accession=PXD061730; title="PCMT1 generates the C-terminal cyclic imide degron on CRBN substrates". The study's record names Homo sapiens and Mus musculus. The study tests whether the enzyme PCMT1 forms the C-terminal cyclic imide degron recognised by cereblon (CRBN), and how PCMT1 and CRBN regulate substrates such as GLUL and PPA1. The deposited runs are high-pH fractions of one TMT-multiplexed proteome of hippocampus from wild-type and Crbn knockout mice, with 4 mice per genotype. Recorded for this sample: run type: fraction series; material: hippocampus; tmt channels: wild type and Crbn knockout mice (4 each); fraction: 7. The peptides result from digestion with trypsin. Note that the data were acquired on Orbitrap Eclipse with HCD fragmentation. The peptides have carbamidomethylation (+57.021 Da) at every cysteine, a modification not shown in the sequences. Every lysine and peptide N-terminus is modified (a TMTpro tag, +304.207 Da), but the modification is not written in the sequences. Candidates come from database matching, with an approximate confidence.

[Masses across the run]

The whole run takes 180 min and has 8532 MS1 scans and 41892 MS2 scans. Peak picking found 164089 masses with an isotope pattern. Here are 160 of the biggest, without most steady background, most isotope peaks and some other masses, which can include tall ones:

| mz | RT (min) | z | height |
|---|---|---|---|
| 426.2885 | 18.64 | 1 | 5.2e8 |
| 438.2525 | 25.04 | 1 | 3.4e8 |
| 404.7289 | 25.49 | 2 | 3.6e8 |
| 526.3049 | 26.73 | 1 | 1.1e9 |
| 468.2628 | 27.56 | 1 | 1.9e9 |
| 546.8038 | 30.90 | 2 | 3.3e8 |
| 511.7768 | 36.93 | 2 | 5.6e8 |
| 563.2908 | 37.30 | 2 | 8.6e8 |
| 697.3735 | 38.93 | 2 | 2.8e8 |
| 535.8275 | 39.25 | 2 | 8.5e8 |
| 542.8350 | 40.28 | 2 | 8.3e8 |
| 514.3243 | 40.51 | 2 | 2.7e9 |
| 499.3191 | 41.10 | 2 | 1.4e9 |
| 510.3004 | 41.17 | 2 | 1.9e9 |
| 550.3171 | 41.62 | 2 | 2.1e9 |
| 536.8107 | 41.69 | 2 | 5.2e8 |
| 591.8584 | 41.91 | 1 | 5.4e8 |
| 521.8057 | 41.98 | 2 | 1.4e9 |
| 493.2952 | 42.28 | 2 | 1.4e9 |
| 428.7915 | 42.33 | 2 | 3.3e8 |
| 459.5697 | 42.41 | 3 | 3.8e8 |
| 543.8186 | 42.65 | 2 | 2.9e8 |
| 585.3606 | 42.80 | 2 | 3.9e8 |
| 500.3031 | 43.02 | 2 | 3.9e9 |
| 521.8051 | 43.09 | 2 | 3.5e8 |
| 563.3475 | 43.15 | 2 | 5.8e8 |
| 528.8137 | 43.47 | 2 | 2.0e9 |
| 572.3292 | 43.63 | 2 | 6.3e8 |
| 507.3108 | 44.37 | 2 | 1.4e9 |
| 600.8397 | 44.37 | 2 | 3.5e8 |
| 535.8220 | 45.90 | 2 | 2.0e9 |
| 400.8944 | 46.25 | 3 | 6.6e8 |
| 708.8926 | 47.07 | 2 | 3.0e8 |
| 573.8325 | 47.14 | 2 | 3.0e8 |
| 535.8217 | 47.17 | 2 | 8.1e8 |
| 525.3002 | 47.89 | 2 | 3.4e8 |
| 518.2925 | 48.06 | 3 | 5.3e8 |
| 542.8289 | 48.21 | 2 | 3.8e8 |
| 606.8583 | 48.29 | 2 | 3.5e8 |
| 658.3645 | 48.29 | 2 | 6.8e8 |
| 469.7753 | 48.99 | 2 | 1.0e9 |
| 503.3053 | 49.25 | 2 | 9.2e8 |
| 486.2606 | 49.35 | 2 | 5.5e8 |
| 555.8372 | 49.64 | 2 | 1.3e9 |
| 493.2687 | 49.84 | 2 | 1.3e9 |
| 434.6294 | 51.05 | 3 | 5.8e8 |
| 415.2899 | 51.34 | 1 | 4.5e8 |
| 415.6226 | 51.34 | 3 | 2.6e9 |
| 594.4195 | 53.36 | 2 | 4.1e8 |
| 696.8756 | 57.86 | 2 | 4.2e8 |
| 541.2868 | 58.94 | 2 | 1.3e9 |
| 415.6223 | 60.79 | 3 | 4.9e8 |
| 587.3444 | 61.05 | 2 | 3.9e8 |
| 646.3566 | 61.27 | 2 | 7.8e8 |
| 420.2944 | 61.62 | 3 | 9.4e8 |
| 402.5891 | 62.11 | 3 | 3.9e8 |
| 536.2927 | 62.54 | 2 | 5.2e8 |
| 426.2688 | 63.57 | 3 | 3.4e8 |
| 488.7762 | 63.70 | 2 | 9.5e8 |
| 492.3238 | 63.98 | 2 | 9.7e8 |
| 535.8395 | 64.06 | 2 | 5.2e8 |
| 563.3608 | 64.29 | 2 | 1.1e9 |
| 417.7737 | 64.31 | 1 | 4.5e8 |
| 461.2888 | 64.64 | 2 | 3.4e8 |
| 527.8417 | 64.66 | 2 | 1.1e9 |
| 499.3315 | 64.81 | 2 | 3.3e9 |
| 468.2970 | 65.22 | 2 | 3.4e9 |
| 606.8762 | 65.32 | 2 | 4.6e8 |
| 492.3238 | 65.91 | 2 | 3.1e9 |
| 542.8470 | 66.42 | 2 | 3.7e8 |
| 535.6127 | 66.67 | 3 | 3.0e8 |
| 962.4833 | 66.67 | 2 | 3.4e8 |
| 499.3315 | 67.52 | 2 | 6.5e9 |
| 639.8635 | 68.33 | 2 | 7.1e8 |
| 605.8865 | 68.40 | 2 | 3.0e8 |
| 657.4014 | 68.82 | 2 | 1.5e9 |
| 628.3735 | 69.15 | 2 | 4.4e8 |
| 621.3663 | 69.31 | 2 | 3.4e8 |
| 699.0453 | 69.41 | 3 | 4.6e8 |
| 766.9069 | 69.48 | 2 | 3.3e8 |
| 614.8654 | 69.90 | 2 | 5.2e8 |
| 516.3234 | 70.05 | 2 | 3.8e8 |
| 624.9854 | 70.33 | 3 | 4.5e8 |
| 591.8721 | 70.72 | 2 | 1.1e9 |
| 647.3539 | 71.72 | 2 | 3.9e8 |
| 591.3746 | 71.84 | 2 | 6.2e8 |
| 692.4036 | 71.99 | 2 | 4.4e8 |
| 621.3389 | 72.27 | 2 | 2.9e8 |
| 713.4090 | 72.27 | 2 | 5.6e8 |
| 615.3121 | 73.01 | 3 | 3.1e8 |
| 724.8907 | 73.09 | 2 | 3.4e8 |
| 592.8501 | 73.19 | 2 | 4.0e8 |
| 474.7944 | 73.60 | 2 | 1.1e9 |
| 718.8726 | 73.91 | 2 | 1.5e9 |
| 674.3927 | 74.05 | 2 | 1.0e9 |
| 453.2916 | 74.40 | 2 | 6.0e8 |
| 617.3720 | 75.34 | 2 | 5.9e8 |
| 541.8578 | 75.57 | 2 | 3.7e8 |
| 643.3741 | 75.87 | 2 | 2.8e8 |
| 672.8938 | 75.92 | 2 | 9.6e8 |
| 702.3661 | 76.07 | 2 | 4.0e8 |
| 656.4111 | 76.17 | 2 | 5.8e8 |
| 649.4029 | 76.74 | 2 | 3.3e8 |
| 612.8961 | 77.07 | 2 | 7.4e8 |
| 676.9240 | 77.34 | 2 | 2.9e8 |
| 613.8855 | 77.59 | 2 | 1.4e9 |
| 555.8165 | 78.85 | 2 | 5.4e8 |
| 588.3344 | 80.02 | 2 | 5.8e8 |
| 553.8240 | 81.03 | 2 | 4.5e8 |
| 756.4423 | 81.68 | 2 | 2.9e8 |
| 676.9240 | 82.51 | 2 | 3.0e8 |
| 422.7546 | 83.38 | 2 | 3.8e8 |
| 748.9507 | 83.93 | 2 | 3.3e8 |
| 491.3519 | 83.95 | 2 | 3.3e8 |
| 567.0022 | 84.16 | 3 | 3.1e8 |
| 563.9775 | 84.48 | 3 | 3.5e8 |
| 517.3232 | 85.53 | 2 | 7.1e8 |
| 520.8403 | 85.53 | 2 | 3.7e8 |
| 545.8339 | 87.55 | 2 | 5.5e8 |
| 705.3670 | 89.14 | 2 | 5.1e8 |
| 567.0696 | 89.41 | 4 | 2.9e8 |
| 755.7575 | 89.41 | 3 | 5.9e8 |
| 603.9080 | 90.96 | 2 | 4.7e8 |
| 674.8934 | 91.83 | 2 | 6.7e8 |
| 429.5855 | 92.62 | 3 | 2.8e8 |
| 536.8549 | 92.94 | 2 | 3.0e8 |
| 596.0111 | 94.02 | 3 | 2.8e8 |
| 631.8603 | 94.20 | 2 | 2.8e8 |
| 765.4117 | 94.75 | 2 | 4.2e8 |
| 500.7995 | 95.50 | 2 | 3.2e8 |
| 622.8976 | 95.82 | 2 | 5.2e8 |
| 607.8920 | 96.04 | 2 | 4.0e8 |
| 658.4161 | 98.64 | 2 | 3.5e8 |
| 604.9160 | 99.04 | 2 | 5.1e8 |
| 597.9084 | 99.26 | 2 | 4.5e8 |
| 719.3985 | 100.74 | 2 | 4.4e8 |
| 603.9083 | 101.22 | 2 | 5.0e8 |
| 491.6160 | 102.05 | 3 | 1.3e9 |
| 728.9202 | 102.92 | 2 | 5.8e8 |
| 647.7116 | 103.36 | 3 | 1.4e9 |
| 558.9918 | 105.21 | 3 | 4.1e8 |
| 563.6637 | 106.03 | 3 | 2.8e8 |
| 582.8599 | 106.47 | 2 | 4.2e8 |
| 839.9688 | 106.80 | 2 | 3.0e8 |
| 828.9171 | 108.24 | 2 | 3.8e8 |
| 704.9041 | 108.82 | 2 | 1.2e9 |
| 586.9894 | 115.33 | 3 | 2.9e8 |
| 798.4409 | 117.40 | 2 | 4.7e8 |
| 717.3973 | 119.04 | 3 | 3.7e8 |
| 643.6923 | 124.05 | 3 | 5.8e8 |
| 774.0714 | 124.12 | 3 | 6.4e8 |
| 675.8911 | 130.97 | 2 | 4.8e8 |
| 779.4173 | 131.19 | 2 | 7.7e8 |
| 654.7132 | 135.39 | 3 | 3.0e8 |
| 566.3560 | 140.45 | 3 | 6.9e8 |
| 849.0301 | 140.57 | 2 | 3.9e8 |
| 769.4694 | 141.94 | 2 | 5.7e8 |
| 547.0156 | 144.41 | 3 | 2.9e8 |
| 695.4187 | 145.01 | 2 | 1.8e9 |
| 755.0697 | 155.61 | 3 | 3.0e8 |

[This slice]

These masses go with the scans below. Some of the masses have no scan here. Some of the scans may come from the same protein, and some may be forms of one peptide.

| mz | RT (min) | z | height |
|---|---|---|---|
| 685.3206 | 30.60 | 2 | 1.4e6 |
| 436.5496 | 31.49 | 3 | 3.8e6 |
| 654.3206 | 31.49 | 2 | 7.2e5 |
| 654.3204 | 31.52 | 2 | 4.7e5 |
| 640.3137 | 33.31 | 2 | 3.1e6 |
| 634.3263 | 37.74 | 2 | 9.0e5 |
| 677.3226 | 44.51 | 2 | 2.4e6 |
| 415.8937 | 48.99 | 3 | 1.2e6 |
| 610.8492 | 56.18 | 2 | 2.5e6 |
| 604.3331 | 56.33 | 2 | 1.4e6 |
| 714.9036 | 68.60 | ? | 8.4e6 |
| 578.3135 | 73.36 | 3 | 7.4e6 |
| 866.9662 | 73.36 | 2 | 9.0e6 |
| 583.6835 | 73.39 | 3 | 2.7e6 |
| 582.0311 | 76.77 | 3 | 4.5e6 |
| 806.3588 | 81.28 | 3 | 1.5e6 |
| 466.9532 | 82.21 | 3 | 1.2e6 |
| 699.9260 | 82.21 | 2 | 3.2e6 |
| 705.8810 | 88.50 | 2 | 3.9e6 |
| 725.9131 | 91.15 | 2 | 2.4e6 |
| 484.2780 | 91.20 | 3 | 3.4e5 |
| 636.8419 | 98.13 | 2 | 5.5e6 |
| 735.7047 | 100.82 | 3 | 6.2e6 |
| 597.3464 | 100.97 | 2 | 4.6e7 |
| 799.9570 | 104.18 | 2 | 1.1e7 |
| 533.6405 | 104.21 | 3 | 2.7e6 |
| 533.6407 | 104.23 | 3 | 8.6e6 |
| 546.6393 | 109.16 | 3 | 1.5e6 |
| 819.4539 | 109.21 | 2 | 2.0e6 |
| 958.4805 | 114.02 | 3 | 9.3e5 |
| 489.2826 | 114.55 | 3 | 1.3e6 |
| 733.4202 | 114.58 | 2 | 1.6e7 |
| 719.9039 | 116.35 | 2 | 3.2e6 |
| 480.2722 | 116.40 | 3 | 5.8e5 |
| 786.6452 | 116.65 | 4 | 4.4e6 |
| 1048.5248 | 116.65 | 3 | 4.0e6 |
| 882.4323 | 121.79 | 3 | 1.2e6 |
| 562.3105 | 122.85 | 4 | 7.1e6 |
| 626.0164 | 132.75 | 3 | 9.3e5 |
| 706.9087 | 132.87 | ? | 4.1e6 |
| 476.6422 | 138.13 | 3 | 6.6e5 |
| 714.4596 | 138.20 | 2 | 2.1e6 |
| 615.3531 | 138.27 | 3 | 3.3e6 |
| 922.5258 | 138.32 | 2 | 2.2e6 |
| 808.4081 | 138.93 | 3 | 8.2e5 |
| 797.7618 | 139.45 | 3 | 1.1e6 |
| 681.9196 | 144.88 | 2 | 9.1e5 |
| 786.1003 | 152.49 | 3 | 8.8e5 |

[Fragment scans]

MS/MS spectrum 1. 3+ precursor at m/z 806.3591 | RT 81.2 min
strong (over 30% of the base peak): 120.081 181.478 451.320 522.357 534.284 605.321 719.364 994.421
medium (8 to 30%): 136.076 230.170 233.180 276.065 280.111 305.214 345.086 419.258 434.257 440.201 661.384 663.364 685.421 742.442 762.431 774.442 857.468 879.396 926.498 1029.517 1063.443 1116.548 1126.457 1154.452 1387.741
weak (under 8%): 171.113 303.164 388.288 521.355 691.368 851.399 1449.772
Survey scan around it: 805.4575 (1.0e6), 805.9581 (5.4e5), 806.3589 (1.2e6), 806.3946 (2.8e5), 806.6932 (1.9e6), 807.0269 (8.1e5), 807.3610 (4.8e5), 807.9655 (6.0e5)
Peak identities:
- 451.320: y1
- 522.357: y2
- 685.421: y3
- 742.442: y4
- 857.468: y5
- 1029.517: y7
- 1116.548: y8
- 419.258: b1
- 534.284: b2
- 605.321: b3
- 719.364: b4
- 879.396: b5
- 994.421: b6
- 1154.452: b7
- 691.368: a4
- 851.399: a5
- 1126.457: a7
- 276.065: CD internal
- 120.081: imm. F
- 136.076: imm. Y
- 305.214: intact tag
Best candidate: NDANCDCFSGDDGYAK (high, 99%)
Protein: Teneurin-4 (Tenm4, Q3UHK6)

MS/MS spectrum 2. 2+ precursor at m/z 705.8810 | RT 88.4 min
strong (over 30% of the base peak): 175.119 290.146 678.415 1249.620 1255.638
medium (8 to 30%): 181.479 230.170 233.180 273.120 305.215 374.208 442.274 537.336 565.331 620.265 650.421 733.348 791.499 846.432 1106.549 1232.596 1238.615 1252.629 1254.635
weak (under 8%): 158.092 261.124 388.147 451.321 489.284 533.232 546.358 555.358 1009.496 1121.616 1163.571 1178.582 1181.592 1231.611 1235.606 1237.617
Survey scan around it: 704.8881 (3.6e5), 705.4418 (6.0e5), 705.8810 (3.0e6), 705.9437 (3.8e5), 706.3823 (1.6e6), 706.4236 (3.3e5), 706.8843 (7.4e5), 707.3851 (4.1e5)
Peak identities:
- 175.119: y1
- 290.146: y2
- 533.232: y5
- 620.265: y6
- 733.348: y7
- 846.432: y8
- 1009.496: y9
- 565.331: b2
- 678.415: b3
- 791.499: b4
- 1121.616: b8
- 158.092: y1-NH3
- 273.120: y2-NH3
- 388.147: y3-NH3
- 537.336: a2
- 650.421: a3
- 305.215: intact tag
Best candidate: PYLISGADDR (high, 99%)
Protein: Coatomer subunit beta' (Copb2, O55029)

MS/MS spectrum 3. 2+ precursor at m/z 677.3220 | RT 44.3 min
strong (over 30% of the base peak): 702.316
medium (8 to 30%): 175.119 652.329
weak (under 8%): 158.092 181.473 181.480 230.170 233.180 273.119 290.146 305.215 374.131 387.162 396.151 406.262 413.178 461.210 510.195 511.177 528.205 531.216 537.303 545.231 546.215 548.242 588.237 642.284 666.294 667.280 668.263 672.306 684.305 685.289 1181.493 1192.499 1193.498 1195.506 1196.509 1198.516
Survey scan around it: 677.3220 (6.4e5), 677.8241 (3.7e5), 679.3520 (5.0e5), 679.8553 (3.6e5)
Peak identities:
- 175.119: y1
- 290.146: y2
- 461.210: y4
- 548.242: y5
- 702.316: y7
- 406.262: b1
- 537.303: b2
- 652.329: b3
- 158.092: y1-NH3
- 273.119: y2-NH3
- 387.162: y3-NH3
- 531.216: y5-NH3
- 588.237: y6-NH3
- 684.305: y7-H2O
- 685.289: y7-NH3
- 374.131: SGND internal
- 413.178: PGSGN internal
- 528.205: PGSGND internal
- 305.215: intact tag
Best candidate: TMDPGSGNDR (high, 99%)
Protein: Putative monooxygenase p33MONOX (P33monox, Q9DBN4)

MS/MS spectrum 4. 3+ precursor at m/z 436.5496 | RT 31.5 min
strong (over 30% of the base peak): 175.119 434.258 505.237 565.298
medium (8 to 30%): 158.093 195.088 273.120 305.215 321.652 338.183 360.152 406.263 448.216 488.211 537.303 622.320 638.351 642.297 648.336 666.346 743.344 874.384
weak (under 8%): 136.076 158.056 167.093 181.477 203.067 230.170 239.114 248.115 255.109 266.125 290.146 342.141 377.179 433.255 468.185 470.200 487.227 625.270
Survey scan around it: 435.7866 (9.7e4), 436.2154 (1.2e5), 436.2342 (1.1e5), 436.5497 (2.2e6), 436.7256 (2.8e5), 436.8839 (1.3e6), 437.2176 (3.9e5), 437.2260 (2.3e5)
Peak identities:
- 175.119: y1
- 290.146: y2
- 377.179: y3
- 448.216: y4
- 505.237: y5
- 642.297: y6
- 321.652: y6 2+
- 743.344: y7
- 874.384: y8
- 434.258: b1
- 565.298: b2
- 666.346: b3
- 158.093: y1-NH3
- 273.120: y2-NH3
- 360.152: y3-NH3
- 487.227: y5-H2O
- 488.211: y5-NH3
- 625.270: y6-NH3
- 648.336: b3-H2O
- 406.263: a1
- 537.303: a2
- 638.351: a3
- 167.093: HG-CO internal
- 195.088: HG internal
- 203.067: SD internal
- 239.114: TH internal
- 266.125: HGA internal
- 305.215: intact tag
Best candidate: EMTHGASDR (high, 99%)
Protein: Nck-associated protein 1 (Nckap1, P28660)

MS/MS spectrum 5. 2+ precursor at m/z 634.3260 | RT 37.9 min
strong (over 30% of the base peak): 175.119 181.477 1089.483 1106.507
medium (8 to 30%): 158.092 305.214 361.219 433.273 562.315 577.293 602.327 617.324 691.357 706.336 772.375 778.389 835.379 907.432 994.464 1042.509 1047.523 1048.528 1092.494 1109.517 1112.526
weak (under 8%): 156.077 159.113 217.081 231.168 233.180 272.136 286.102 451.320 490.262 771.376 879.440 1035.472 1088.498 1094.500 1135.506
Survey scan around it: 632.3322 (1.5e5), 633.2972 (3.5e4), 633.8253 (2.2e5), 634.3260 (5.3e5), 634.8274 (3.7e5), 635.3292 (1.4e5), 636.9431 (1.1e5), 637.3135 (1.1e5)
Peak identities:
- 175.119: y1
- 361.219: y3
- 490.262: y4
- 577.293: y5
- 706.336: y6
- 835.379: y7
- 433.273: b1
- 562.315: b2
- 691.357: b3
- 778.389: b4
- 907.432: b5
- 994.464: b6
- 158.092: y1-NH3
- 879.440: a5
- 305.214: intact tag
Best candidate: QEESESVR (high, 99%)
Protein: Platelet-activating factor acetylhydrolase (Pla2g7, Q60963)

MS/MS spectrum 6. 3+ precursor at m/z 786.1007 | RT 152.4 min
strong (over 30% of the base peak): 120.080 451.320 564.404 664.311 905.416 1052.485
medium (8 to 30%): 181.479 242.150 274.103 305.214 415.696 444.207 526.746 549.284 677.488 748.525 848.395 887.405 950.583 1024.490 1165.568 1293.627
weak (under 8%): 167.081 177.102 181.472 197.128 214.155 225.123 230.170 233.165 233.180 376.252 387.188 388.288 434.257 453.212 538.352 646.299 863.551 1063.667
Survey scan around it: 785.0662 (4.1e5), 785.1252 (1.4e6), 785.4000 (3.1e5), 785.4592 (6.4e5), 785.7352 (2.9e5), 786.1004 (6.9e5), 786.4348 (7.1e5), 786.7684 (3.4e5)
Peak identities:
- 451.320: y1
- 564.404: y2
- 677.488: y3
- 748.525: y4
- 863.551: y5
- 950.583: y6
- 1063.667: y7
- 434.257: b1
- 549.284: b2
- 664.311: b3
- 848.395: b5
- 905.416: b6
- 1052.485: b7
- 1165.568: b8
- 1293.627: b9
- 646.299: b3-H2O
- 887.405: b6-H2O
- 1024.490: a7
- 214.155: LQ-CO internal
- 242.150: LQ internal
- 274.103: SDA internal
- 387.188: ISDA internal
- 444.207: QISD internal
- 120.080: imm. F
- 305.214: intact tag
Best candidate: EDDPSGFLQISDALIK (high, 99%)
Protein: Tripartite motif-containing protein 67 (Trim67, Q505D9)

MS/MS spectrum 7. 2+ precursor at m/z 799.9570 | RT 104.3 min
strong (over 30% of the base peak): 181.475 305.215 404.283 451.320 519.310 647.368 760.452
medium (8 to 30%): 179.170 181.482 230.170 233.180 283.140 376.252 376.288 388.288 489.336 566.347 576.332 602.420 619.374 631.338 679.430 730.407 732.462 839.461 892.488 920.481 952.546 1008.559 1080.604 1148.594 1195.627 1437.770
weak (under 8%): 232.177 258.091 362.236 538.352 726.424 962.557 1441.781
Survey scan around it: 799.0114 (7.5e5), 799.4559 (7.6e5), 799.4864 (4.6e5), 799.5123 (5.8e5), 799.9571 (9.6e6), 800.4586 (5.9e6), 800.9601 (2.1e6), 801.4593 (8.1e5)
Peak identities:
- 451.320: y1
- 566.347: y2
- 679.430: y3
- 839.461: y4
- 952.546: y5
- 1080.604: y7
- 1195.627: y8
- 404.283: b1
- 519.310: b2
- 576.332: b3
- 647.368: b4
- 760.452: b5
- 920.481: b6
- 1148.594: b8
- 376.288: a1
- 619.374: a4
- 732.462: a5
- 892.488: a6
- 305.215: intact tag
Best candidate: VDGALCLDK (high, 99%)
Protein: Hemopexin (Hpx, Q91X72)

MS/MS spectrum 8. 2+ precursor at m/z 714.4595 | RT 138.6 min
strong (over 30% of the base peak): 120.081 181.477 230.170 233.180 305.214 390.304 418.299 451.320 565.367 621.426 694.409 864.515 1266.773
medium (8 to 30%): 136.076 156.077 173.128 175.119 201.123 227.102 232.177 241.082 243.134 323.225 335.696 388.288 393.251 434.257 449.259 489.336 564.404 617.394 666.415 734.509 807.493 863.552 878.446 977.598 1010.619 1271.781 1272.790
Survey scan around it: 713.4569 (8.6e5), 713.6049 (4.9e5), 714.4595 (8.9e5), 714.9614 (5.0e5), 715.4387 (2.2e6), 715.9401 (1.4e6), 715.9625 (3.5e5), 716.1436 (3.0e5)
Peak identities:
- 451.320: y1
- 564.404: y2
- 621.426: y3
- 734.509: y4
- 863.552: y5
- 1010.619: y6
- 418.299: b1
- 565.367: b2
- 694.409: b3
- 807.493: b4
- 864.515: b5
- 977.598: b6
- 390.304: a1
- 666.415: a3
- 243.134: EL internal
- 120.081: imm. F
- 305.214: intact tag
Best candidate: IFELGLK (high, 99%)
Protein: Cleavage stimulation factor subunit 3 (Cstf3, Q99LI7)

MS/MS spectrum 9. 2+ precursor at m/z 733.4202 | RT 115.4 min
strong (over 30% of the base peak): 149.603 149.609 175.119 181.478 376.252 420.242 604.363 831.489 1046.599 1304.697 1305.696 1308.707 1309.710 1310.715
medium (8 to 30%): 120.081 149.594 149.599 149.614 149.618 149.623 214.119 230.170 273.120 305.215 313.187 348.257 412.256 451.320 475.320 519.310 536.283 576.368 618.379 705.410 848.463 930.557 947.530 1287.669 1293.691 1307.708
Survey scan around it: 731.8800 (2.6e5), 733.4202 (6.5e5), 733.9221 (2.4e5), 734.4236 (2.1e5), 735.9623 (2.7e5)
Peak identities:
- 175.119: y1
- 536.283: y4
- 848.463: y7
- 947.530: y8
- 1046.599: y9
- 420.242: b1
- 519.310: b2
- 618.379: b3
- 831.489: b5
- 930.557: b6
- 273.120: y2-NH3
- 313.187: VVN internal
- 412.256: VVNV internal
- 120.081: imm. F
- 305.215: intact tag
Best candidate: DVVNVVFVDR (high, 99%)
Protein: Ferredoxin-2, mitochondrial (Fdx2, Q9CPW2)

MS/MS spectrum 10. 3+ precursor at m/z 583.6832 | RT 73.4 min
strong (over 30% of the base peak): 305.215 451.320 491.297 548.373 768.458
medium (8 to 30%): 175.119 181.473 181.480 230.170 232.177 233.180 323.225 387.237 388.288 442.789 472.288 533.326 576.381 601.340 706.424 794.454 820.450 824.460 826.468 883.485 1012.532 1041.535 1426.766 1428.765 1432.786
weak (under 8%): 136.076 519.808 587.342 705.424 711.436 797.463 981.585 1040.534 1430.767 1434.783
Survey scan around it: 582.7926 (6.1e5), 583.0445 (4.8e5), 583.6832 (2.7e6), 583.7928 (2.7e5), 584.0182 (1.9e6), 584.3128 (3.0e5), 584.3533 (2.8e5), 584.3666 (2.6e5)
Peak identities:
- 451.320: y1
- 548.373: y2
- 711.436: y3
- 768.458: y4
- 883.485: y5
- 1012.532: y6
- 981.585: b3
- 491.297: b3 2+
- 519.808: b4 2+
- 601.340: b5 2+
- 136.076: imm. Y
- 305.215: intact tag
Best candidate: KEN[Deamidated]GYPK (high, 99%)
Protein: Hemopexin (Hpx, Q91X72)

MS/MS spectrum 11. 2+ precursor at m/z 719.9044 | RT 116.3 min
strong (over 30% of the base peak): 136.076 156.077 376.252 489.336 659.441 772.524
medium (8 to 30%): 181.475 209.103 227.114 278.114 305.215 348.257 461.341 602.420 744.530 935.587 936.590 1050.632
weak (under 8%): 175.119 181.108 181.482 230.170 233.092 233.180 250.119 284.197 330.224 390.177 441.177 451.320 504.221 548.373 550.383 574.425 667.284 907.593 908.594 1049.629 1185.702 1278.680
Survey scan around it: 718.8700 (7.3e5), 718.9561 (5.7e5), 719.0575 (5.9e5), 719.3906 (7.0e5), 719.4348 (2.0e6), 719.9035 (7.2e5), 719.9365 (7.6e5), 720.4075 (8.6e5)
Peak identities:
- 156.077: y1
- 227.114: y2
- 390.177: y3
- 504.221: y4
- 667.284: y5
- 376.252: b1
- 489.336: b2
- 602.420: b3
- 659.441: b4
- 772.524: b5
- 935.587: b6
- 1049.629: b7
- 209.103: y2-H2O
- 348.257: a1
- 461.341: a2
- 574.425: a3
- 744.530: a5
- 907.593: a6
- 250.119: YN-CO internal
- 278.114: YN internal
- 284.197: IIG internal
- 441.177: YNY internal
- 136.076: imm. Y
- 305.215: intact tag
Best candidate: AIIGLYNYAH (high, 99%)
Protein: Nck-associated protein 1 (Nckap1, P28660)

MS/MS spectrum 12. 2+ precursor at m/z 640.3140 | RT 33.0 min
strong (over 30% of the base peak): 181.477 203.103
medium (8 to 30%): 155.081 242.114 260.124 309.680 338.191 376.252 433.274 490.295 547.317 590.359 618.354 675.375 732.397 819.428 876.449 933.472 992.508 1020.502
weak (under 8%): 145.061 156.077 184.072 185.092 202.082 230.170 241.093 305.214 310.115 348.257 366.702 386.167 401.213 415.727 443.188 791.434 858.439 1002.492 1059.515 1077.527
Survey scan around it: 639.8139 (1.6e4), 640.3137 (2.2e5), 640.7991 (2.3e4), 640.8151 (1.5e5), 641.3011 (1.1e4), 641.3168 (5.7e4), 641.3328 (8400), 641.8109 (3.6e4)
Peak identities:
- 203.103: y2
- 260.124: y3
- 376.252: b1
- 433.274: b2
- 490.295: b3
- 547.317: b4
- 618.354: b5
- 675.375: b6
- 732.397: b7
- 819.428: b8
- 876.449: b9
- 933.472: b10
- 1020.502: b11
- 1077.527: b12
- 185.092: y2-H2O
- 242.114: y3-H2O
- 386.167: y5-H2O
- 443.188: y6-H2O
- 858.439: b9-H2O
- 1002.492: b11-H2O
- 1059.515: b12-H2O
- 348.257: a1
- 590.359: a5
- 791.434: a8
- 992.508: a11
- 145.061: GS internal
- 155.081: GP internal
- 184.072: GGS-H2O internal
- 202.082: GGS internal
- 305.214: intact tag
Best candidate: AGGGAGGSGGSGPS (high, 99%)
Protein: Voltage-dependent calcium channel gamma-8 subunit (Cacng8, Q8VHW2)

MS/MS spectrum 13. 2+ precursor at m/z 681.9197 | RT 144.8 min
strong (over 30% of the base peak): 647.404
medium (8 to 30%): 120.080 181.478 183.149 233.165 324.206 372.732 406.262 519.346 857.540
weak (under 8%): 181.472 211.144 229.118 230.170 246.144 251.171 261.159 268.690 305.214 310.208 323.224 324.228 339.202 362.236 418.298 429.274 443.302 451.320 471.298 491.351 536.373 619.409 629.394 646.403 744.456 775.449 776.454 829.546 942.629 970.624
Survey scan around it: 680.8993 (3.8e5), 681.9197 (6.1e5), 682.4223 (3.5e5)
Peak identities:
- 246.144: y2
- 406.262: b1
- 519.346: b2
- 647.404: b3
- 744.456: b4
- 857.540: b5
- 970.624: b6
- 229.118: y2-NH3
- 629.394: b3-H2O
- 491.351: a2
- 619.409: a3
- 829.546: a5
- 942.629: a6
- 183.149: PL-CO internal
- 211.144: PL internal
- 233.165: LF-CO internal
- 261.159: LF internal
- 324.228: PLL internal
- 339.202: LQP internal
- 471.298: PLLF internal
- 120.080: imm. F
- 305.214: intact tag
Best candidate: TLQPLLFIN (high, 99%)
Protein: Platelet-activating factor acetylhydrolase (Pla2g7, Q60963)

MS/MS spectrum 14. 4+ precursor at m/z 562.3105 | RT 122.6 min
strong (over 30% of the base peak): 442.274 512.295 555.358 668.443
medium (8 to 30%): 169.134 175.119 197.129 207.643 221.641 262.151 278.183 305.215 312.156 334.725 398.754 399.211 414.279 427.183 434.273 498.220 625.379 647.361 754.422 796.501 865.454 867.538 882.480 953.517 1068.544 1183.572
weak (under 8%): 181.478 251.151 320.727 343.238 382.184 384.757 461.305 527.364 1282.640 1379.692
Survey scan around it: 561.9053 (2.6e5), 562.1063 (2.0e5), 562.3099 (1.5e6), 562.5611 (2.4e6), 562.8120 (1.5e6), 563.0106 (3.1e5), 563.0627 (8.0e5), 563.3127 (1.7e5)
Peak identities:
- 175.119: y1
- 262.151: y2
- 399.211: y3
- 512.295: y4
- 625.379: y5
- 754.422: y6
- 882.480: y7
- 953.517: y8
- 1068.544: y9
- 1183.572: y10
- 1282.640: y11
- 1379.692: y12
- 442.274: b1
- 221.641: b1 2+
- 555.358: b2
- 278.183: b2 2+
- 668.443: b3
- 334.725: b3 2+
- 796.501: b4
- 398.754: b4 2+
- 867.538: b5
- 434.273: b5 2+
- 647.361: b9 2+
- 382.184: y3-NH3
- 865.454: y7-NH3
- 414.279: a1
- 527.364: a2
- 169.134: PV-CO internal
- 197.129: PV internal
- 251.151: LH internal
- 312.156: PVD internal
- 427.183: PVDD internal
- 498.220: PVDDA internal
- 305.215: intact tag
Best candidate: HLLQAPVDDAQEILHSR (high, 99%)
Protein: Protein transport protein Sec23A (Sec23a, Q01405)

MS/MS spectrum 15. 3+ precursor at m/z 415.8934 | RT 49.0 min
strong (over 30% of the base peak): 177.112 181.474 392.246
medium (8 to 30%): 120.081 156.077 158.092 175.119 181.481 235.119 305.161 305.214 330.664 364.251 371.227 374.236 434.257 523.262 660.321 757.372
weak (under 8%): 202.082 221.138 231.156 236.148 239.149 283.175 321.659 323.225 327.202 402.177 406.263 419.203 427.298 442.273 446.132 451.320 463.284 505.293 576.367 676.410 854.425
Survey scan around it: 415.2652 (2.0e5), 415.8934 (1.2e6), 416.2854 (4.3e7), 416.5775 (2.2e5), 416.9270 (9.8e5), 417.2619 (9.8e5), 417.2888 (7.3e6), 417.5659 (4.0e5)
Peak identities:
- 175.119: y1
- 523.262: y4
- 660.321: y5
- 330.664: y5 2+
- 757.372: y6
- 854.425: y7
- 392.246: b1
- 158.092: y1-NH3
- 305.161: y2-NH3
- 419.203: y3-NH3
- 321.659: y5-H2O 2+
- 364.251: a1
- 202.082: SN internal
- 235.119: PH internal
- 120.081: imm. F
- 305.214: intact tag
Best candidate: SPPHSNFR (high, 99%)
Protein: Integrin alpha-M (Itgam, P05555)

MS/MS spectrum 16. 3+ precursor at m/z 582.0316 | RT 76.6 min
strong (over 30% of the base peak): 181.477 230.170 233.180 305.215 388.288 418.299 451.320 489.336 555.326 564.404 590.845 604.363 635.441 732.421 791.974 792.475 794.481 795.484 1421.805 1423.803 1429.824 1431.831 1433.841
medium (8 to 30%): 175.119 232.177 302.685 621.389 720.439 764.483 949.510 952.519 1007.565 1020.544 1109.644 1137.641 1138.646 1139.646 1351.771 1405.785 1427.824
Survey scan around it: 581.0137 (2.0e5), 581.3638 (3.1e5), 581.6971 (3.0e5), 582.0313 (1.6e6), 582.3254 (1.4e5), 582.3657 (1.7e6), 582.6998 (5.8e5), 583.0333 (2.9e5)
Peak identities:
- 451.320: y1
- 564.404: y2
- 635.441: y3
- 764.483: y4
- 1007.565: y6
- 1109.644: b4
- 555.326: b4 2+
- 590.845: b5 2+
- 305.215: intact tag
Best candidate: KNEEALK (medium, 70%); or KENEALK (very low, 30%)
The evidence is split between these peptides.
Protein: Transforming acidic coiled-coil-containing protein 1 (Tacc1, Q6Y685), if the peptide is right

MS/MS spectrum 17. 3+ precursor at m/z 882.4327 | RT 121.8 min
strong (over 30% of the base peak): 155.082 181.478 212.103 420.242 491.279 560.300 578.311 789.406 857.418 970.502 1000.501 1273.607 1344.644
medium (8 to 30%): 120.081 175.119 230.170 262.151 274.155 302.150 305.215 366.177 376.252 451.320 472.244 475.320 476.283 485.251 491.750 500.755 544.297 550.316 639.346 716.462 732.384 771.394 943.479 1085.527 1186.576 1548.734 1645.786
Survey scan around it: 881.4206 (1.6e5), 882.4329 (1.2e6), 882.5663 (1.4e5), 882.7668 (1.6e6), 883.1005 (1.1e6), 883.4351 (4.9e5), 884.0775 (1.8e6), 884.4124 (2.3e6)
Peak identities:
- 175.119: y1
- 262.151: y2
- 476.283: y4
- 639.346: y5
- 857.418: y7
- 970.502: y8
- 1085.527: y9
- 1186.576: y10
- 1273.607: y11
- 1344.644: y12
- 1548.734: y14
- 1645.786: y15
- 420.242: b1
- 491.279: b2
- 578.311: b3
- 732.384: b5
- 789.406: b6
- 943.479: b8
- 1000.501: b9
- 560.300: b3-H2O
- 771.394: b6-H2O
- 550.316: a3
- 155.082: PG internal
- 212.103: PGG internal
- 302.150: PGF internal
- 366.177: PGGPG internal
- 120.081: imm. F
- 305.215: intact tag
Best candidate: DASPGGPGGPGFASTDISMYTLSR (high, 99%)
Protein: Voltage-dependent calcium channel gamma-8 subunit (Cacng8, Q8VHW2)

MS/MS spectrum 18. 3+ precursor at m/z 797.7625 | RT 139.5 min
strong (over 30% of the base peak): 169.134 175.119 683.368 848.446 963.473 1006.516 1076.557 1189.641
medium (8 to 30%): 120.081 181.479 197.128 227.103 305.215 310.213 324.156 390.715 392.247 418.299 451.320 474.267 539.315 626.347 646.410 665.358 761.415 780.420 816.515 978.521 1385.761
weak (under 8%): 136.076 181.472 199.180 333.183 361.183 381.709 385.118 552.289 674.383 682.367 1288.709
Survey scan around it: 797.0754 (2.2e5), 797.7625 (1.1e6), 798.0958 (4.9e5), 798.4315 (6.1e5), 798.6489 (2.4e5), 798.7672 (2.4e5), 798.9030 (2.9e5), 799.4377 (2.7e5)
Peak identities:
- 175.119: y1
- 361.183: y3
- 474.267: y4
- 674.383: y6
- 761.415: y7
- 848.446: y8
- 963.473: y9
- 1076.557: y10
- 1189.641: y11
- 1288.709: y12
- 1385.761: y13
- 392.247: b1
- 539.315: b2
- 626.347: b3
- 683.368: b4
- 780.420: b5
- 1006.516: b7
- 665.358: b4-H2O
- 978.521: a7
- 169.134: PV-CO internal
- 197.128: PV internal
- 227.103: PE internal
- 310.213: PVL internal
- 324.156: PPE internal
- 120.081: imm. F
- 305.215: intact tag
Best candidate: SFSGPPEPVLLDSSSILADR (high, 99%)
Protein: Protein transport protein Sec23A (Sec23a, Q01405)

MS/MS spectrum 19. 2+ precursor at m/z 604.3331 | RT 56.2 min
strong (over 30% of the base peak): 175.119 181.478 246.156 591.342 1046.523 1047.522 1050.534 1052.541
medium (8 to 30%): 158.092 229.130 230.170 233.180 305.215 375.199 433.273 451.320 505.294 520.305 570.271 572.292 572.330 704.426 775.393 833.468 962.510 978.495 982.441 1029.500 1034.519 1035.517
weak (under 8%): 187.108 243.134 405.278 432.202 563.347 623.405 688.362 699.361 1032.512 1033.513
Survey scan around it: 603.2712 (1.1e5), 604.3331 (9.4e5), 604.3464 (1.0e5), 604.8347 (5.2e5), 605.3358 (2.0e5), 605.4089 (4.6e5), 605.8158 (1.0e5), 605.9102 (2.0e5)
Peak identities:
- 175.119: y1
- 246.156: y2
- 375.199: y3
- 688.362: y6
- 775.393: y7
- 433.273: b1
- 520.305: b2
- 591.342: b3
- 704.426: b4
- 833.468: b5
- 962.510: b6
- 158.092: y1-NH3
- 229.130: y2-NH3
- 405.278: a1
- 563.347: a3
- 305.215: intact tag
Best candidate: QSALEEAR (high, 99%)
Protein: SPARC-related modular calcium-binding protein 1 (Smoc1, Q8BLY1)

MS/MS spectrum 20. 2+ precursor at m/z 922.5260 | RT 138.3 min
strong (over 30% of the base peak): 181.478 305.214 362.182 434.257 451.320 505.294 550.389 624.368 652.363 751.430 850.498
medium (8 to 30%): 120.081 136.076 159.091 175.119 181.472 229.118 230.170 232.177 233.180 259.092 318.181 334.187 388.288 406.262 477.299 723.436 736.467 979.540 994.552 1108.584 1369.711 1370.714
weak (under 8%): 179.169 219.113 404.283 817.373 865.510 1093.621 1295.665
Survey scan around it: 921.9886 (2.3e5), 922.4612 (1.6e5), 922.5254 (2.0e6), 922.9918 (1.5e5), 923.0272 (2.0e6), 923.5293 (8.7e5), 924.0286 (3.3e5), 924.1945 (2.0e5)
Peak identities:
- 451.320: y1
- 550.389: y2
- 736.467: y3
- 865.510: y4
- 994.552: y5
- 1093.621: y6
- 434.257: b1
- 505.294: b2
- 652.363: b3
- 751.430: b4
- 850.498: b5
- 979.540: b6
- 1108.584: b7
- 406.262: a1
- 477.299: a2
- 624.368: a3
- 723.436: a4
- 219.113: AF internal
- 229.118: VE internal
- 259.092: EE internal
- 318.181: AFV internal
- 120.081: imm. F
- 159.091: imm. W
- 305.214: intact tag
Best candidate: EAFVVEEWVK (high, 99%)
Protein: Coatomer subunit beta' (Copb2, O55029)

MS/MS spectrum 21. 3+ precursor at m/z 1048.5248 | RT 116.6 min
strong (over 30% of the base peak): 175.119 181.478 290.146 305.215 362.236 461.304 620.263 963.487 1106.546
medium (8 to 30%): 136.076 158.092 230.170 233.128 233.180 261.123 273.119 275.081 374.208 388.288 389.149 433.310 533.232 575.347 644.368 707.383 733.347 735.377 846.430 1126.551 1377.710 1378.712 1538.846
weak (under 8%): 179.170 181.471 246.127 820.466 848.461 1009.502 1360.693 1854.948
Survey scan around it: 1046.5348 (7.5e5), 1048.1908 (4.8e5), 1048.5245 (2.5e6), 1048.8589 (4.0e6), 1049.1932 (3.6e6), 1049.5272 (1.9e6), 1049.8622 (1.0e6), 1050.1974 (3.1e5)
Relative to scan 2, the neutral mass is about 1732.81 Da heavier. Shared peaks include that scan's y1, y2, y5, y6, y7, y8 and y9.
Peak identities:
- 175.119: y1
- 290.146: y2
- 533.232: y5
- 620.263: y6
- 733.347: y7
- 846.430: y8
- 1009.502: y9
- 1106.546: y10
- 1538.846: y11
- 1854.948: y15
- 362.236: b1
- 461.304: b2
- 575.347: b3
- 735.377: b4
- 848.461: b5
- 963.487: b6
- 1126.551: b7
- 158.092: y1-NH3
- 273.119: y2-NH3
- 433.310: a2
- 707.383: a4
- 820.466: a5
- 233.128: PY-CO internal
- 261.123: PY internal
- 275.081: NC internal
- 374.208: PYL internal
- 389.149: CID internal
- 136.076: imm. Y
- 305.215: intact tag
Best candidate: GVNCIDYYSGGDKPYLISGADDR (high, 99%)
Protein: Coatomer subunit beta' (Copb2, O55029)

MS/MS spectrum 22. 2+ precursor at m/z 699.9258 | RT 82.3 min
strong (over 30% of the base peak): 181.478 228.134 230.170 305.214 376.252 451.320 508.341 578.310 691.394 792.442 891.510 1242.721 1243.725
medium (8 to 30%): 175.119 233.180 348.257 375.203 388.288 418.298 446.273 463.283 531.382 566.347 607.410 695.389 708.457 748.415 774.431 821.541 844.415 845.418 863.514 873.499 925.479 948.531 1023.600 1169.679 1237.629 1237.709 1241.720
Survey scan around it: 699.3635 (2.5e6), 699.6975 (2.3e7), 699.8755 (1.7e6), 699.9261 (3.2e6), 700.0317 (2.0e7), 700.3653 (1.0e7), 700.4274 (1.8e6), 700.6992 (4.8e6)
Peak identities:
- 451.320: y1
- 508.341: y2
- 607.410: y3
- 708.457: y4
- 821.541: y5
- 1023.600: y7
- 376.252: b1
- 463.283: b2
- 578.310: b3
- 691.394: b4
- 792.442: b5
- 891.510: b6
- 948.531: b7
- 774.431: b5-H2O
- 873.499: b6-H2O
- 348.257: a1
- 863.514: a6
- 305.214: intact tag
Best candidate: ASDLTVGK (high, 99%)
Protein: Voltage-dependent R-type calcium channel subunit alpha-1E (Cacna1e, Q61290)

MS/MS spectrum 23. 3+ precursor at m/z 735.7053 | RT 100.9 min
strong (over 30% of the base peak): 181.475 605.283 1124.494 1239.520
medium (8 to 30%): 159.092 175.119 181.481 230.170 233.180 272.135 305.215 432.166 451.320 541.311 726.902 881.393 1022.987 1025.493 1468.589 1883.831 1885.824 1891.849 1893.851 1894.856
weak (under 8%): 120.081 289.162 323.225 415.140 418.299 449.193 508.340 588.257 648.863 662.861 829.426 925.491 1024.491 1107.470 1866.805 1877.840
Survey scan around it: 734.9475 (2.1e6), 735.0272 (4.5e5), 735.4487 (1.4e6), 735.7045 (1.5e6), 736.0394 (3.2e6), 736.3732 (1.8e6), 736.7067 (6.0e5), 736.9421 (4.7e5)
Peak identities:
- 175.119: y1
- 289.162: y2
- 449.193: y3
- 605.283: y5
- 881.393: y7
- 1124.494: y9
- 1239.520: y10
- 1468.589: y12
- 541.311: b4 2+
- 662.861: b6 2+
- 829.426: b9 2+
- 272.135: y2-NH3
- 432.166: y3-NH3
- 588.257: y5-NH3
- 1107.470: y9-NH3
- 120.081: imm. F
- 159.092: imm. W
- 305.215: intact tag
Best candidate: KNDDGWFEGVCNR (high, 99%)
Protein: Abl interactor 1 (Abi1, Q8CBW3)

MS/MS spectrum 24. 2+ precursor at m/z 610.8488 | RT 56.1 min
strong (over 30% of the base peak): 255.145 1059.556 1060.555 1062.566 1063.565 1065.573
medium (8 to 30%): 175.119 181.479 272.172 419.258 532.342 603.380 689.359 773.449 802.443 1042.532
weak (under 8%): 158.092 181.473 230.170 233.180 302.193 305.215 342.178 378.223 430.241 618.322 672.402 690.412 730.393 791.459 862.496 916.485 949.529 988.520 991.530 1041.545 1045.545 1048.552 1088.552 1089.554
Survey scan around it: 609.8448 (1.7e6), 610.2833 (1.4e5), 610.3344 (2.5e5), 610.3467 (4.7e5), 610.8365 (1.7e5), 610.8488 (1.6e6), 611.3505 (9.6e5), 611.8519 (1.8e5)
Peak identities:
- 175.119: y1
- 272.172: y2
- 430.241: y4
- 618.322: y6
- 689.359: y7
- 802.443: y8
- 419.258: b1
- 532.342: b2
- 603.380: b3
- 690.412: b4
- 791.459: b5
- 862.496: b6
- 949.529: b7
- 158.092: y1-NH3
- 255.145: y2-NH3
- 342.178: y3-NH3
- 672.402: b4-H2O
- 773.449: b5-H2O
- 305.215: intact tag
Best candidate: NLASTASPR (high, 99%)
Protein: CTTNBP2 N-terminal-like protein (Cttnbp2nl, Q99LJ0)

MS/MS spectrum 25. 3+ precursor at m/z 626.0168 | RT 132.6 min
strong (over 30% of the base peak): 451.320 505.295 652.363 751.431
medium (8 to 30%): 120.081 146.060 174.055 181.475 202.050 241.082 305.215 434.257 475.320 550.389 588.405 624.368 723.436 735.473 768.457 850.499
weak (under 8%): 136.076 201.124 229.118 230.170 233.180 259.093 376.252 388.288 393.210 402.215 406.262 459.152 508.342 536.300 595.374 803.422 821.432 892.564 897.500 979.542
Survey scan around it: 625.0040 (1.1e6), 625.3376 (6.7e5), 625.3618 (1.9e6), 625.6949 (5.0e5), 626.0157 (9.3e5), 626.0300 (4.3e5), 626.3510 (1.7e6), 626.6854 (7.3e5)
Relative to scan 20, the neutral mass is about 31.99 Da heavier. The peaks in common include that scan's b1, b2, b3, b4, b5, b6, y1 and y2. Moved by the same mass: scan 20's y3 to 768.457, y4 to 897.500.
Peak identities:
- 451.320: y1
- 550.389: y2
- 768.457: y3
- 897.500: y4
- 434.257: b1
- 505.295: b2
- 652.363: b3
- 751.431: b4
- 850.499: b5
- 979.542: b6
- 406.262: a1
- 624.368: a3
- 723.436: a4
- 201.124: VE-CO internal
- 229.118: VE internal
- 241.082: EE-H2O internal
- 259.093: EE internal
- 120.081: imm. F
- 305.215: intact tag
Best candidate: EAFVVEEW[Dioxidation]VK (fairly high, 90%)
Protein: Coatomer subunit beta' (Copb2, O55029)

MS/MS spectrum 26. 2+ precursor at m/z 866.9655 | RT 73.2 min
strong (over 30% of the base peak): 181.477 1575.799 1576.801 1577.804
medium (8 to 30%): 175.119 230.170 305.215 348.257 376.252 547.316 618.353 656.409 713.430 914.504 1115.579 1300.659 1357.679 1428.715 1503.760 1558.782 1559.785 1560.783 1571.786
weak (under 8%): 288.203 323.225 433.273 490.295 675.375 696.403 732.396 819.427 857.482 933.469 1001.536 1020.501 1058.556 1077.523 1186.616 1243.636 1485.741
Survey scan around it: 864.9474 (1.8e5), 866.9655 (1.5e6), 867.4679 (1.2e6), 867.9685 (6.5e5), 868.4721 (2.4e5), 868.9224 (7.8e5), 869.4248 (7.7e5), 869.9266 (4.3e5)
Compared with scan 12, this peptide measures about 453.30 Da heavier. Shared peaks include that scan's b4, b5, b6, b7, b8, b10, b11 and b12. Shifted by that mass: that scan's y2 to 656.409 (y6 here), y3 to 713.430 (y7 here).
Peak identities:
- 175.119: y1
- 288.203: y2
- 656.409: y6
- 713.430: y7
- 857.482: y9
- 914.504: y10
- 1001.536: y11
- 1058.556: y12
- 1115.579: y13
- 1186.616: y14
- 1243.636: y15
- 1300.659: y16
- 1357.679: y17
- 376.252: b1
- 433.273: b2
- 490.295: b3
- 547.316: b4
- 618.353: b5
- 675.375: b6
- 732.396: b7
- 819.427: b8
- 933.469: b10
- 1020.501: b11
- 1077.523: b12
- 696.403: y7-NH3
- 348.257: a1
- 305.215: intact tag
Best candidate: AGGGAGGSGGSGPSAILR (high, 99%)
Protein: Voltage-dependent calcium channel gamma-8 subunit (Cacng8, Q8VHW2)

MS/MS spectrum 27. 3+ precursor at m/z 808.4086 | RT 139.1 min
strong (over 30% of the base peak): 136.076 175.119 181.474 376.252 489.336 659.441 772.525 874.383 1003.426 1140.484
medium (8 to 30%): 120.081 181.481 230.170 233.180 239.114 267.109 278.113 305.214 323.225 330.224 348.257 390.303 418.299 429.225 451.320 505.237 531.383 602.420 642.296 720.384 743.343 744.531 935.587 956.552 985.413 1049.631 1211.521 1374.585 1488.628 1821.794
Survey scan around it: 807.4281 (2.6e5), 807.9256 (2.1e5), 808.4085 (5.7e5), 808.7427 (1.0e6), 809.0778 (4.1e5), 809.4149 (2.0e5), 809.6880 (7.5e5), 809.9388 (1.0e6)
Against scan 11, this peptide measures about 984.41 Da heavier. Shared peaks include scan 11's b1, b2, b3, b4, b5, b6 and b7. Moved by the same mass: that scan's y1 to 1140.484 (y10 here), y2 to 1211.521 (y11 here), y3 to 1374.585 (y12 here), y4 to 1488.628 (y13 here).
Peak identities:
- 175.119: y1
- 505.237: y5
- 642.296: y6
- 743.343: y7
- 874.383: y8
- 1003.426: y9
- 1140.484: y10
- 1211.521: y11
- 1374.585: y12
- 1488.628: y13
- 1821.794: y16
- 376.252: b1
- 489.336: b2
- 602.420: b3
- 659.441: b4
- 772.525: b5
- 935.587: b6
- 1049.631: b7
- 985.413: y9-H2O
- 348.257: a1
- 744.531: a5
- 239.114: TH internal
- 267.109: HE internal
- 278.113: YN internal
- 136.076: imm. Y
- 305.214: intact tag
Best candidate: AIIGLYNYAHEMTHGASDR (high, 99%)
Protein: Nck-associated protein 1 (Nckap1, P28660)

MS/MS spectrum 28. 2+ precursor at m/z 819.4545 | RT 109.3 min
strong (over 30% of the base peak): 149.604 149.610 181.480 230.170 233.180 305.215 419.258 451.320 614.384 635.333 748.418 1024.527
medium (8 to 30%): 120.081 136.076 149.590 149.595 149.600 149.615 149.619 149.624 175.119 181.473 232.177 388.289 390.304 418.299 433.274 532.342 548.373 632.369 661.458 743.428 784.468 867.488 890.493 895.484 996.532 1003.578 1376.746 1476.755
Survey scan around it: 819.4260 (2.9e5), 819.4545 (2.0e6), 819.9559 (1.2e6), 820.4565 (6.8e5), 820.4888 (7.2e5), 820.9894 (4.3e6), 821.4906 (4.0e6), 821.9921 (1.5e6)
Peak identities:
- 451.320: y1
- 614.384: y2
- 743.428: y3
- 890.493: y4
- 1003.578: y5
- 419.258: b1
- 635.333: b3
- 748.418: b4
- 895.484: b5
- 1024.527: b6
- 867.488: a5
- 996.532: a6
- 120.081: imm. F
- 136.076: imm. Y
- 305.215: intact tag
Best candidate: NTDLFEYK (high, 99%)
Protein: Synaptic vesicle glycoprotein 2A (Sv2a, Q9JIS5)

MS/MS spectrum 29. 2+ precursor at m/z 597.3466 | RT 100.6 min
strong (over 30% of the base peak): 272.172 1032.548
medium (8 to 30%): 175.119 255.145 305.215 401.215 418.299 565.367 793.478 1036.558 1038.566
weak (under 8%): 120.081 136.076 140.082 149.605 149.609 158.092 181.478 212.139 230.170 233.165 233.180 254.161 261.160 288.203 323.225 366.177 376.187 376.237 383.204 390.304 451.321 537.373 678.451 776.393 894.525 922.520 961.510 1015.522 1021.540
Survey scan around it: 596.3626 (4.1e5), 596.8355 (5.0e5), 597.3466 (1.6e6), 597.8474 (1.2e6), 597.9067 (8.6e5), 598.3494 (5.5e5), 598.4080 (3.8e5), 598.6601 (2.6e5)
Peak identities:
- 175.119: y1
- 272.172: y2
- 401.215: y3
- 776.393: y6
- 418.299: b1
- 565.367: b2
- 678.451: b3
- 793.478: b4
- 922.520: b5
- 158.092: y1-NH3
- 254.161: y2-H2O
- 255.145: y2-NH3
- 383.204: y3-H2O
- 390.304: a1
- 537.373: a2
- 894.525: a5
- 233.165: FI-CO internal
- 261.160: FI internal
- 376.187: FID internal
- 120.081: imm. F
- 305.215: intact tag
Best candidate: LFIDEPR (high, 99%)
Protein: Alanine--tRNA ligase, cytoplasmic (Aars1, Q8BGQ7)

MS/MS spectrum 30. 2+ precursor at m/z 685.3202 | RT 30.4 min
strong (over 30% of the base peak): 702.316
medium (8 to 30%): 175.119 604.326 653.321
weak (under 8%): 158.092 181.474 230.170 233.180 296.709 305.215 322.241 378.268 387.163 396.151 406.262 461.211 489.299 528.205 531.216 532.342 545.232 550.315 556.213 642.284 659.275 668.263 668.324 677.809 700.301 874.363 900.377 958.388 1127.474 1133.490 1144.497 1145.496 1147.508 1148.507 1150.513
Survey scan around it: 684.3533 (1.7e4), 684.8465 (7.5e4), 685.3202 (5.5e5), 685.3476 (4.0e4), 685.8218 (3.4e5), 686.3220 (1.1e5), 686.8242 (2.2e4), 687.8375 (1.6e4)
Compared with scan 3, the neutral mass is about 16.00 Da heavier. Recurring here: that scan's b1, y1, y4 and y7. Moved by the same mass: scan 3's b3 to 668.324.
Peak identities:
- 175.119: y1
- 461.211: y4
- 702.316: y7
- 406.262: b1
- 668.324: b3
- 158.092: y1-NH3
- 387.163: y3-NH3
- 531.216: y5-NH3
- 900.377: y9-CH4SO
- 489.299: b2-CH4SO
- 604.326: b3-CH4SO
- 378.268: a1
- 653.321: precursor-CH4SO 2+
- 528.205: PGSGND internal
- 305.215: intact tag
Best candidate: TM[Oxidation]DPGSGNDR (low, 60%)
Protein: Putative monooxygenase p33MONOX (P33monox, Q9DBN4), if the peptide is right

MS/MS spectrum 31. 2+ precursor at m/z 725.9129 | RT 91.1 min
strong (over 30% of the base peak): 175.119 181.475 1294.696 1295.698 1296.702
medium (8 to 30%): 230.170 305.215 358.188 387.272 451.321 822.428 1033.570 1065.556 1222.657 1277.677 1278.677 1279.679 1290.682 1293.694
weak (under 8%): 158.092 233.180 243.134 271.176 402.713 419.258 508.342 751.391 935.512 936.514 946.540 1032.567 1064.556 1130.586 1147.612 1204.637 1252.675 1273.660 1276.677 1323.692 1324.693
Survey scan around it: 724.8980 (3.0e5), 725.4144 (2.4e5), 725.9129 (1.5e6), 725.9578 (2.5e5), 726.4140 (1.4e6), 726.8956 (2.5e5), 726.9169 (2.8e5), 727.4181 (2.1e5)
Peak identities:
- 175.119: y1
- 387.272: y3
- 1032.567: y10
- 419.258: b1
- 751.391: b5
- 822.428: b6
- 935.512: b7
- 1064.556: b8
- 158.092: y1-NH3
- 271.176: y2-NH3
- 305.215: intact tag
Best candidate: NSGTSALEVLR (high, 99%)
Protein: Voltage-dependent R-type calcium channel subunit alpha-1E (Cacna1e, Q61290)

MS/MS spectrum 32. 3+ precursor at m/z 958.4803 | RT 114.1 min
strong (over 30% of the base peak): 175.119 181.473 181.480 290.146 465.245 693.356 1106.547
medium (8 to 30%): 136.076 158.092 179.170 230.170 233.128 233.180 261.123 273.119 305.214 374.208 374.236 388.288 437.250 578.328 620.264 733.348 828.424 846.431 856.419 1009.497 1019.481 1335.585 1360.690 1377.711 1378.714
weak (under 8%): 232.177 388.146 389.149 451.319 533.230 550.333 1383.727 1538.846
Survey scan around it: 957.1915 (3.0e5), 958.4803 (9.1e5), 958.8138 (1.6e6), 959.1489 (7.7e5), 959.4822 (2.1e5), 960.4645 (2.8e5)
Against scan 21, the neutral mass is about 270.13 Da lighter. The peaks in common include scan 21's y2, y5, y6, y7, y8, y9, y10 and y11. Moved by the same mass: that scan's b4 to 465.245 (b1 here), b5 to 578.328 (b2 here), b6 to 693.356 (b3 here), b7 to 856.419 (b4 here).
Peak identities:
- 175.119: y1
- 290.146: y2
- 533.230: y5
- 620.264: y6
- 733.348: y7
- 846.431: y8
- 1009.497: y9
- 1106.547: y10
- 1538.846: y11
- 465.245: b1
- 578.328: b2
- 693.356: b3
- 856.419: b4
- 1019.481: b5
- 1335.585: b9
- 158.092: y1-NH3
- 273.119: y2-NH3
- 388.146: y3-NH3
- 828.424: y8-H2O
- 437.250: a1
- 550.333: a2
- 233.128: PY-CO internal
- 261.123: PY internal
- 374.208: PYL internal
- 136.076: imm. Y
- 305.214: intact tag
Best candidate: CIDYYSGGDKPYLISGADDR (high, 99%)
Protein: Coatomer subunit beta' (Copb2, O55029)

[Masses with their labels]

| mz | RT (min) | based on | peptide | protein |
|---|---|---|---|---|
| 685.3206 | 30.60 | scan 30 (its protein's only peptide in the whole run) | TM[Oxidation]DPGSGNDR (uncertain) | P33monox, if the peptide is right (rests on one peptide) |
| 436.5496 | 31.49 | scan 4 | EMTHGASDR | Nckap1 |
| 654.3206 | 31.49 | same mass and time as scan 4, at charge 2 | EMTHGASDR | Nckap1 |
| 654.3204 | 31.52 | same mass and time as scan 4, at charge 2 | EMTHGASDR | Nckap1 |
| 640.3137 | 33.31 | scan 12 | AGGGAGGSGGSGPS | Cacng8 |
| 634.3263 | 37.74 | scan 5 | QEESESVR | Pla2g7 |
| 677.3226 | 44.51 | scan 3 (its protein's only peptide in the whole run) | TMDPGSGNDR | P33monox (rests on one peptide) |
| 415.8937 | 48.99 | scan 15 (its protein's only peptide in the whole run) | SPPHSNFR | Itgam (rests on one peptide) |
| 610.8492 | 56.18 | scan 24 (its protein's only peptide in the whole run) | NLASTASPR | Cttnbp2nl (rests on one peptide) |
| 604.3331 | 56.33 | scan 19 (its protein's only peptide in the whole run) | QSALEEAR | Smoc1 (rests on one peptide) |
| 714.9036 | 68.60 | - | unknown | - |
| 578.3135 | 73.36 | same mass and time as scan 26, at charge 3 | AGGGAGGSGGSGPSAILR | Cacng8 |
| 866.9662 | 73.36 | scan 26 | AGGGAGGSGGSGPSAILR | Cacng8 |
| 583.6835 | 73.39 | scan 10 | KEN[Deamidated]GYPK | Hpx |
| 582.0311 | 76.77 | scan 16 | KNEEALK (uncertain) | Tacc1, if the peptide is right |
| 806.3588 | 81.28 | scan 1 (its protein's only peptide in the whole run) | NDANCDCFSGDDGYAK | Tenm4 (rests on one peptide) |
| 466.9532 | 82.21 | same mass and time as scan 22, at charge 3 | ASDLTVGK | Cacna1e |
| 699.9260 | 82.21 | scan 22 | ASDLTVGK | Cacna1e |
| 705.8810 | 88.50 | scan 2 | PYLISGADDR | Copb2 |
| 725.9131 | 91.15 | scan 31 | NSGTSALEVLR | Cacna1e |
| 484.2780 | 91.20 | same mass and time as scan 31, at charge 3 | NSGTSALEVLR | Cacna1e |
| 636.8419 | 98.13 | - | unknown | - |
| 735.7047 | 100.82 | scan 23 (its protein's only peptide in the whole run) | KNDDGWFEGVCNR | Abi1 (rests on one peptide) |
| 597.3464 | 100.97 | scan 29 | LFIDEPR | Aars1 |
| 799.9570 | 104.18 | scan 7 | VDGALCLDK | Hpx |
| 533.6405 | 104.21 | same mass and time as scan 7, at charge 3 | VDGALCLDK | Hpx |
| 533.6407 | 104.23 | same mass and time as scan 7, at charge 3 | VDGALCLDK | Hpx |
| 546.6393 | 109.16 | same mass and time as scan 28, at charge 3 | NTDLFEYK | Sv2a |
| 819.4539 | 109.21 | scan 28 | NTDLFEYK | Sv2a |
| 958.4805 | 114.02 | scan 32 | CIDYYSGGDKPYLISGADDR | Copb2 |
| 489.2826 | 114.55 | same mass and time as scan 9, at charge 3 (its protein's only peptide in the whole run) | DVVNVVFVDR | Fdx2 (rests on one peptide) |
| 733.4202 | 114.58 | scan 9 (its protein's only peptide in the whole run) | DVVNVVFVDR | Fdx2 (rests on one peptide) |
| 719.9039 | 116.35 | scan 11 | AIIGLYNYAH | Nckap1 |
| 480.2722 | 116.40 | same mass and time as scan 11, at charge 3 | AIIGLYNYAH | Nckap1 |
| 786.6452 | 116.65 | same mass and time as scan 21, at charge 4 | GVNCIDYYSGGDKPYLISGADDR | Copb2 |
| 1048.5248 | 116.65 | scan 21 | GVNCIDYYSGGDKPYLISGADDR | Copb2 |
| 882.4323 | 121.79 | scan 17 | DASPGGPGGPGFASTDISMYTLSR | Cacng8 |
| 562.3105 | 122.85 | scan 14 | HLLQAPVDDAQEILHSR | Sec23a |
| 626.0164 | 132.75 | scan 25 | EAFVVEEW[Dioxidation]VK | Copb2 |
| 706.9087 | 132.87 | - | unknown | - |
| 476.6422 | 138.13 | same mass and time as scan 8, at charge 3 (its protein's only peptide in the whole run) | IFELGLK | Cstf3 (rests on one peptide) |
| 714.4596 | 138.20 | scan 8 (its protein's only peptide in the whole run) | IFELGLK | Cstf3 (rests on one peptide) |
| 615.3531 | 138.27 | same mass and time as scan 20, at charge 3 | EAFVVEEWVK | Copb2 |
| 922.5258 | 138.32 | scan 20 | EAFVVEEWVK | Copb2 |
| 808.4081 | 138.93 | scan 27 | AIIGLYNYAHEMTHGASDR | Nckap1 |
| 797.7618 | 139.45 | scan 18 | SFSGPPEPVLLDSSSILADR | Sec23a |
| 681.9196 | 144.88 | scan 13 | TLQPLLFIN | Pla2g7 |
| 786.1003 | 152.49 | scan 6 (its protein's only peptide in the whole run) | EDDPSGFLQISDALIK | Trim67 (rests on one peptide) |

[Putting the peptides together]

- Scans 2, 20, 21, 25 and 32: 4 peptides of Coatomer subunit beta' (Copb2, O55029). These scans cover residues 187-209 and 803-812 of its 905 residues.
- Scans 4, 11 and 27: 3 peptides of Nck-associated protein 1 (Nckap1, P28660). These scans cover residues 155-173 of its 1128 residues.
- Scans 5 and 13: 2 peptides of Platelet-activating factor acetylhydrolase (Pla2g7, Q60963). These scans cover residues 210-217 and 309-317 of its 440 residues.
- Scans 7 and 10: 2 peptides of Hemopexin (Hpx, Q91X72). These scans cover residues 123-129 and 401-409 of its 460 residues.
- Scans 12, 17 and 26: 3 peptides of Voltage-dependent calcium channel gamma-8 subunit (Cacng8, Q8VHW2). These scans cover residues 244-261 and 288-311 of its 423 residues.
- Scans 14 and 18: 2 peptides of Protein transport protein Sec23A (Sec23a, Q01405). These scans cover residues 627-646 and 683-699 of its 765 residues.
- Scans 22 and 31: 2 peptides of Voltage-dependent R-type calcium channel subunit alpha-1E (Cacna1e, Q61290). These scans cover residues 402-412 and 1863-1870 of its 2272 residues.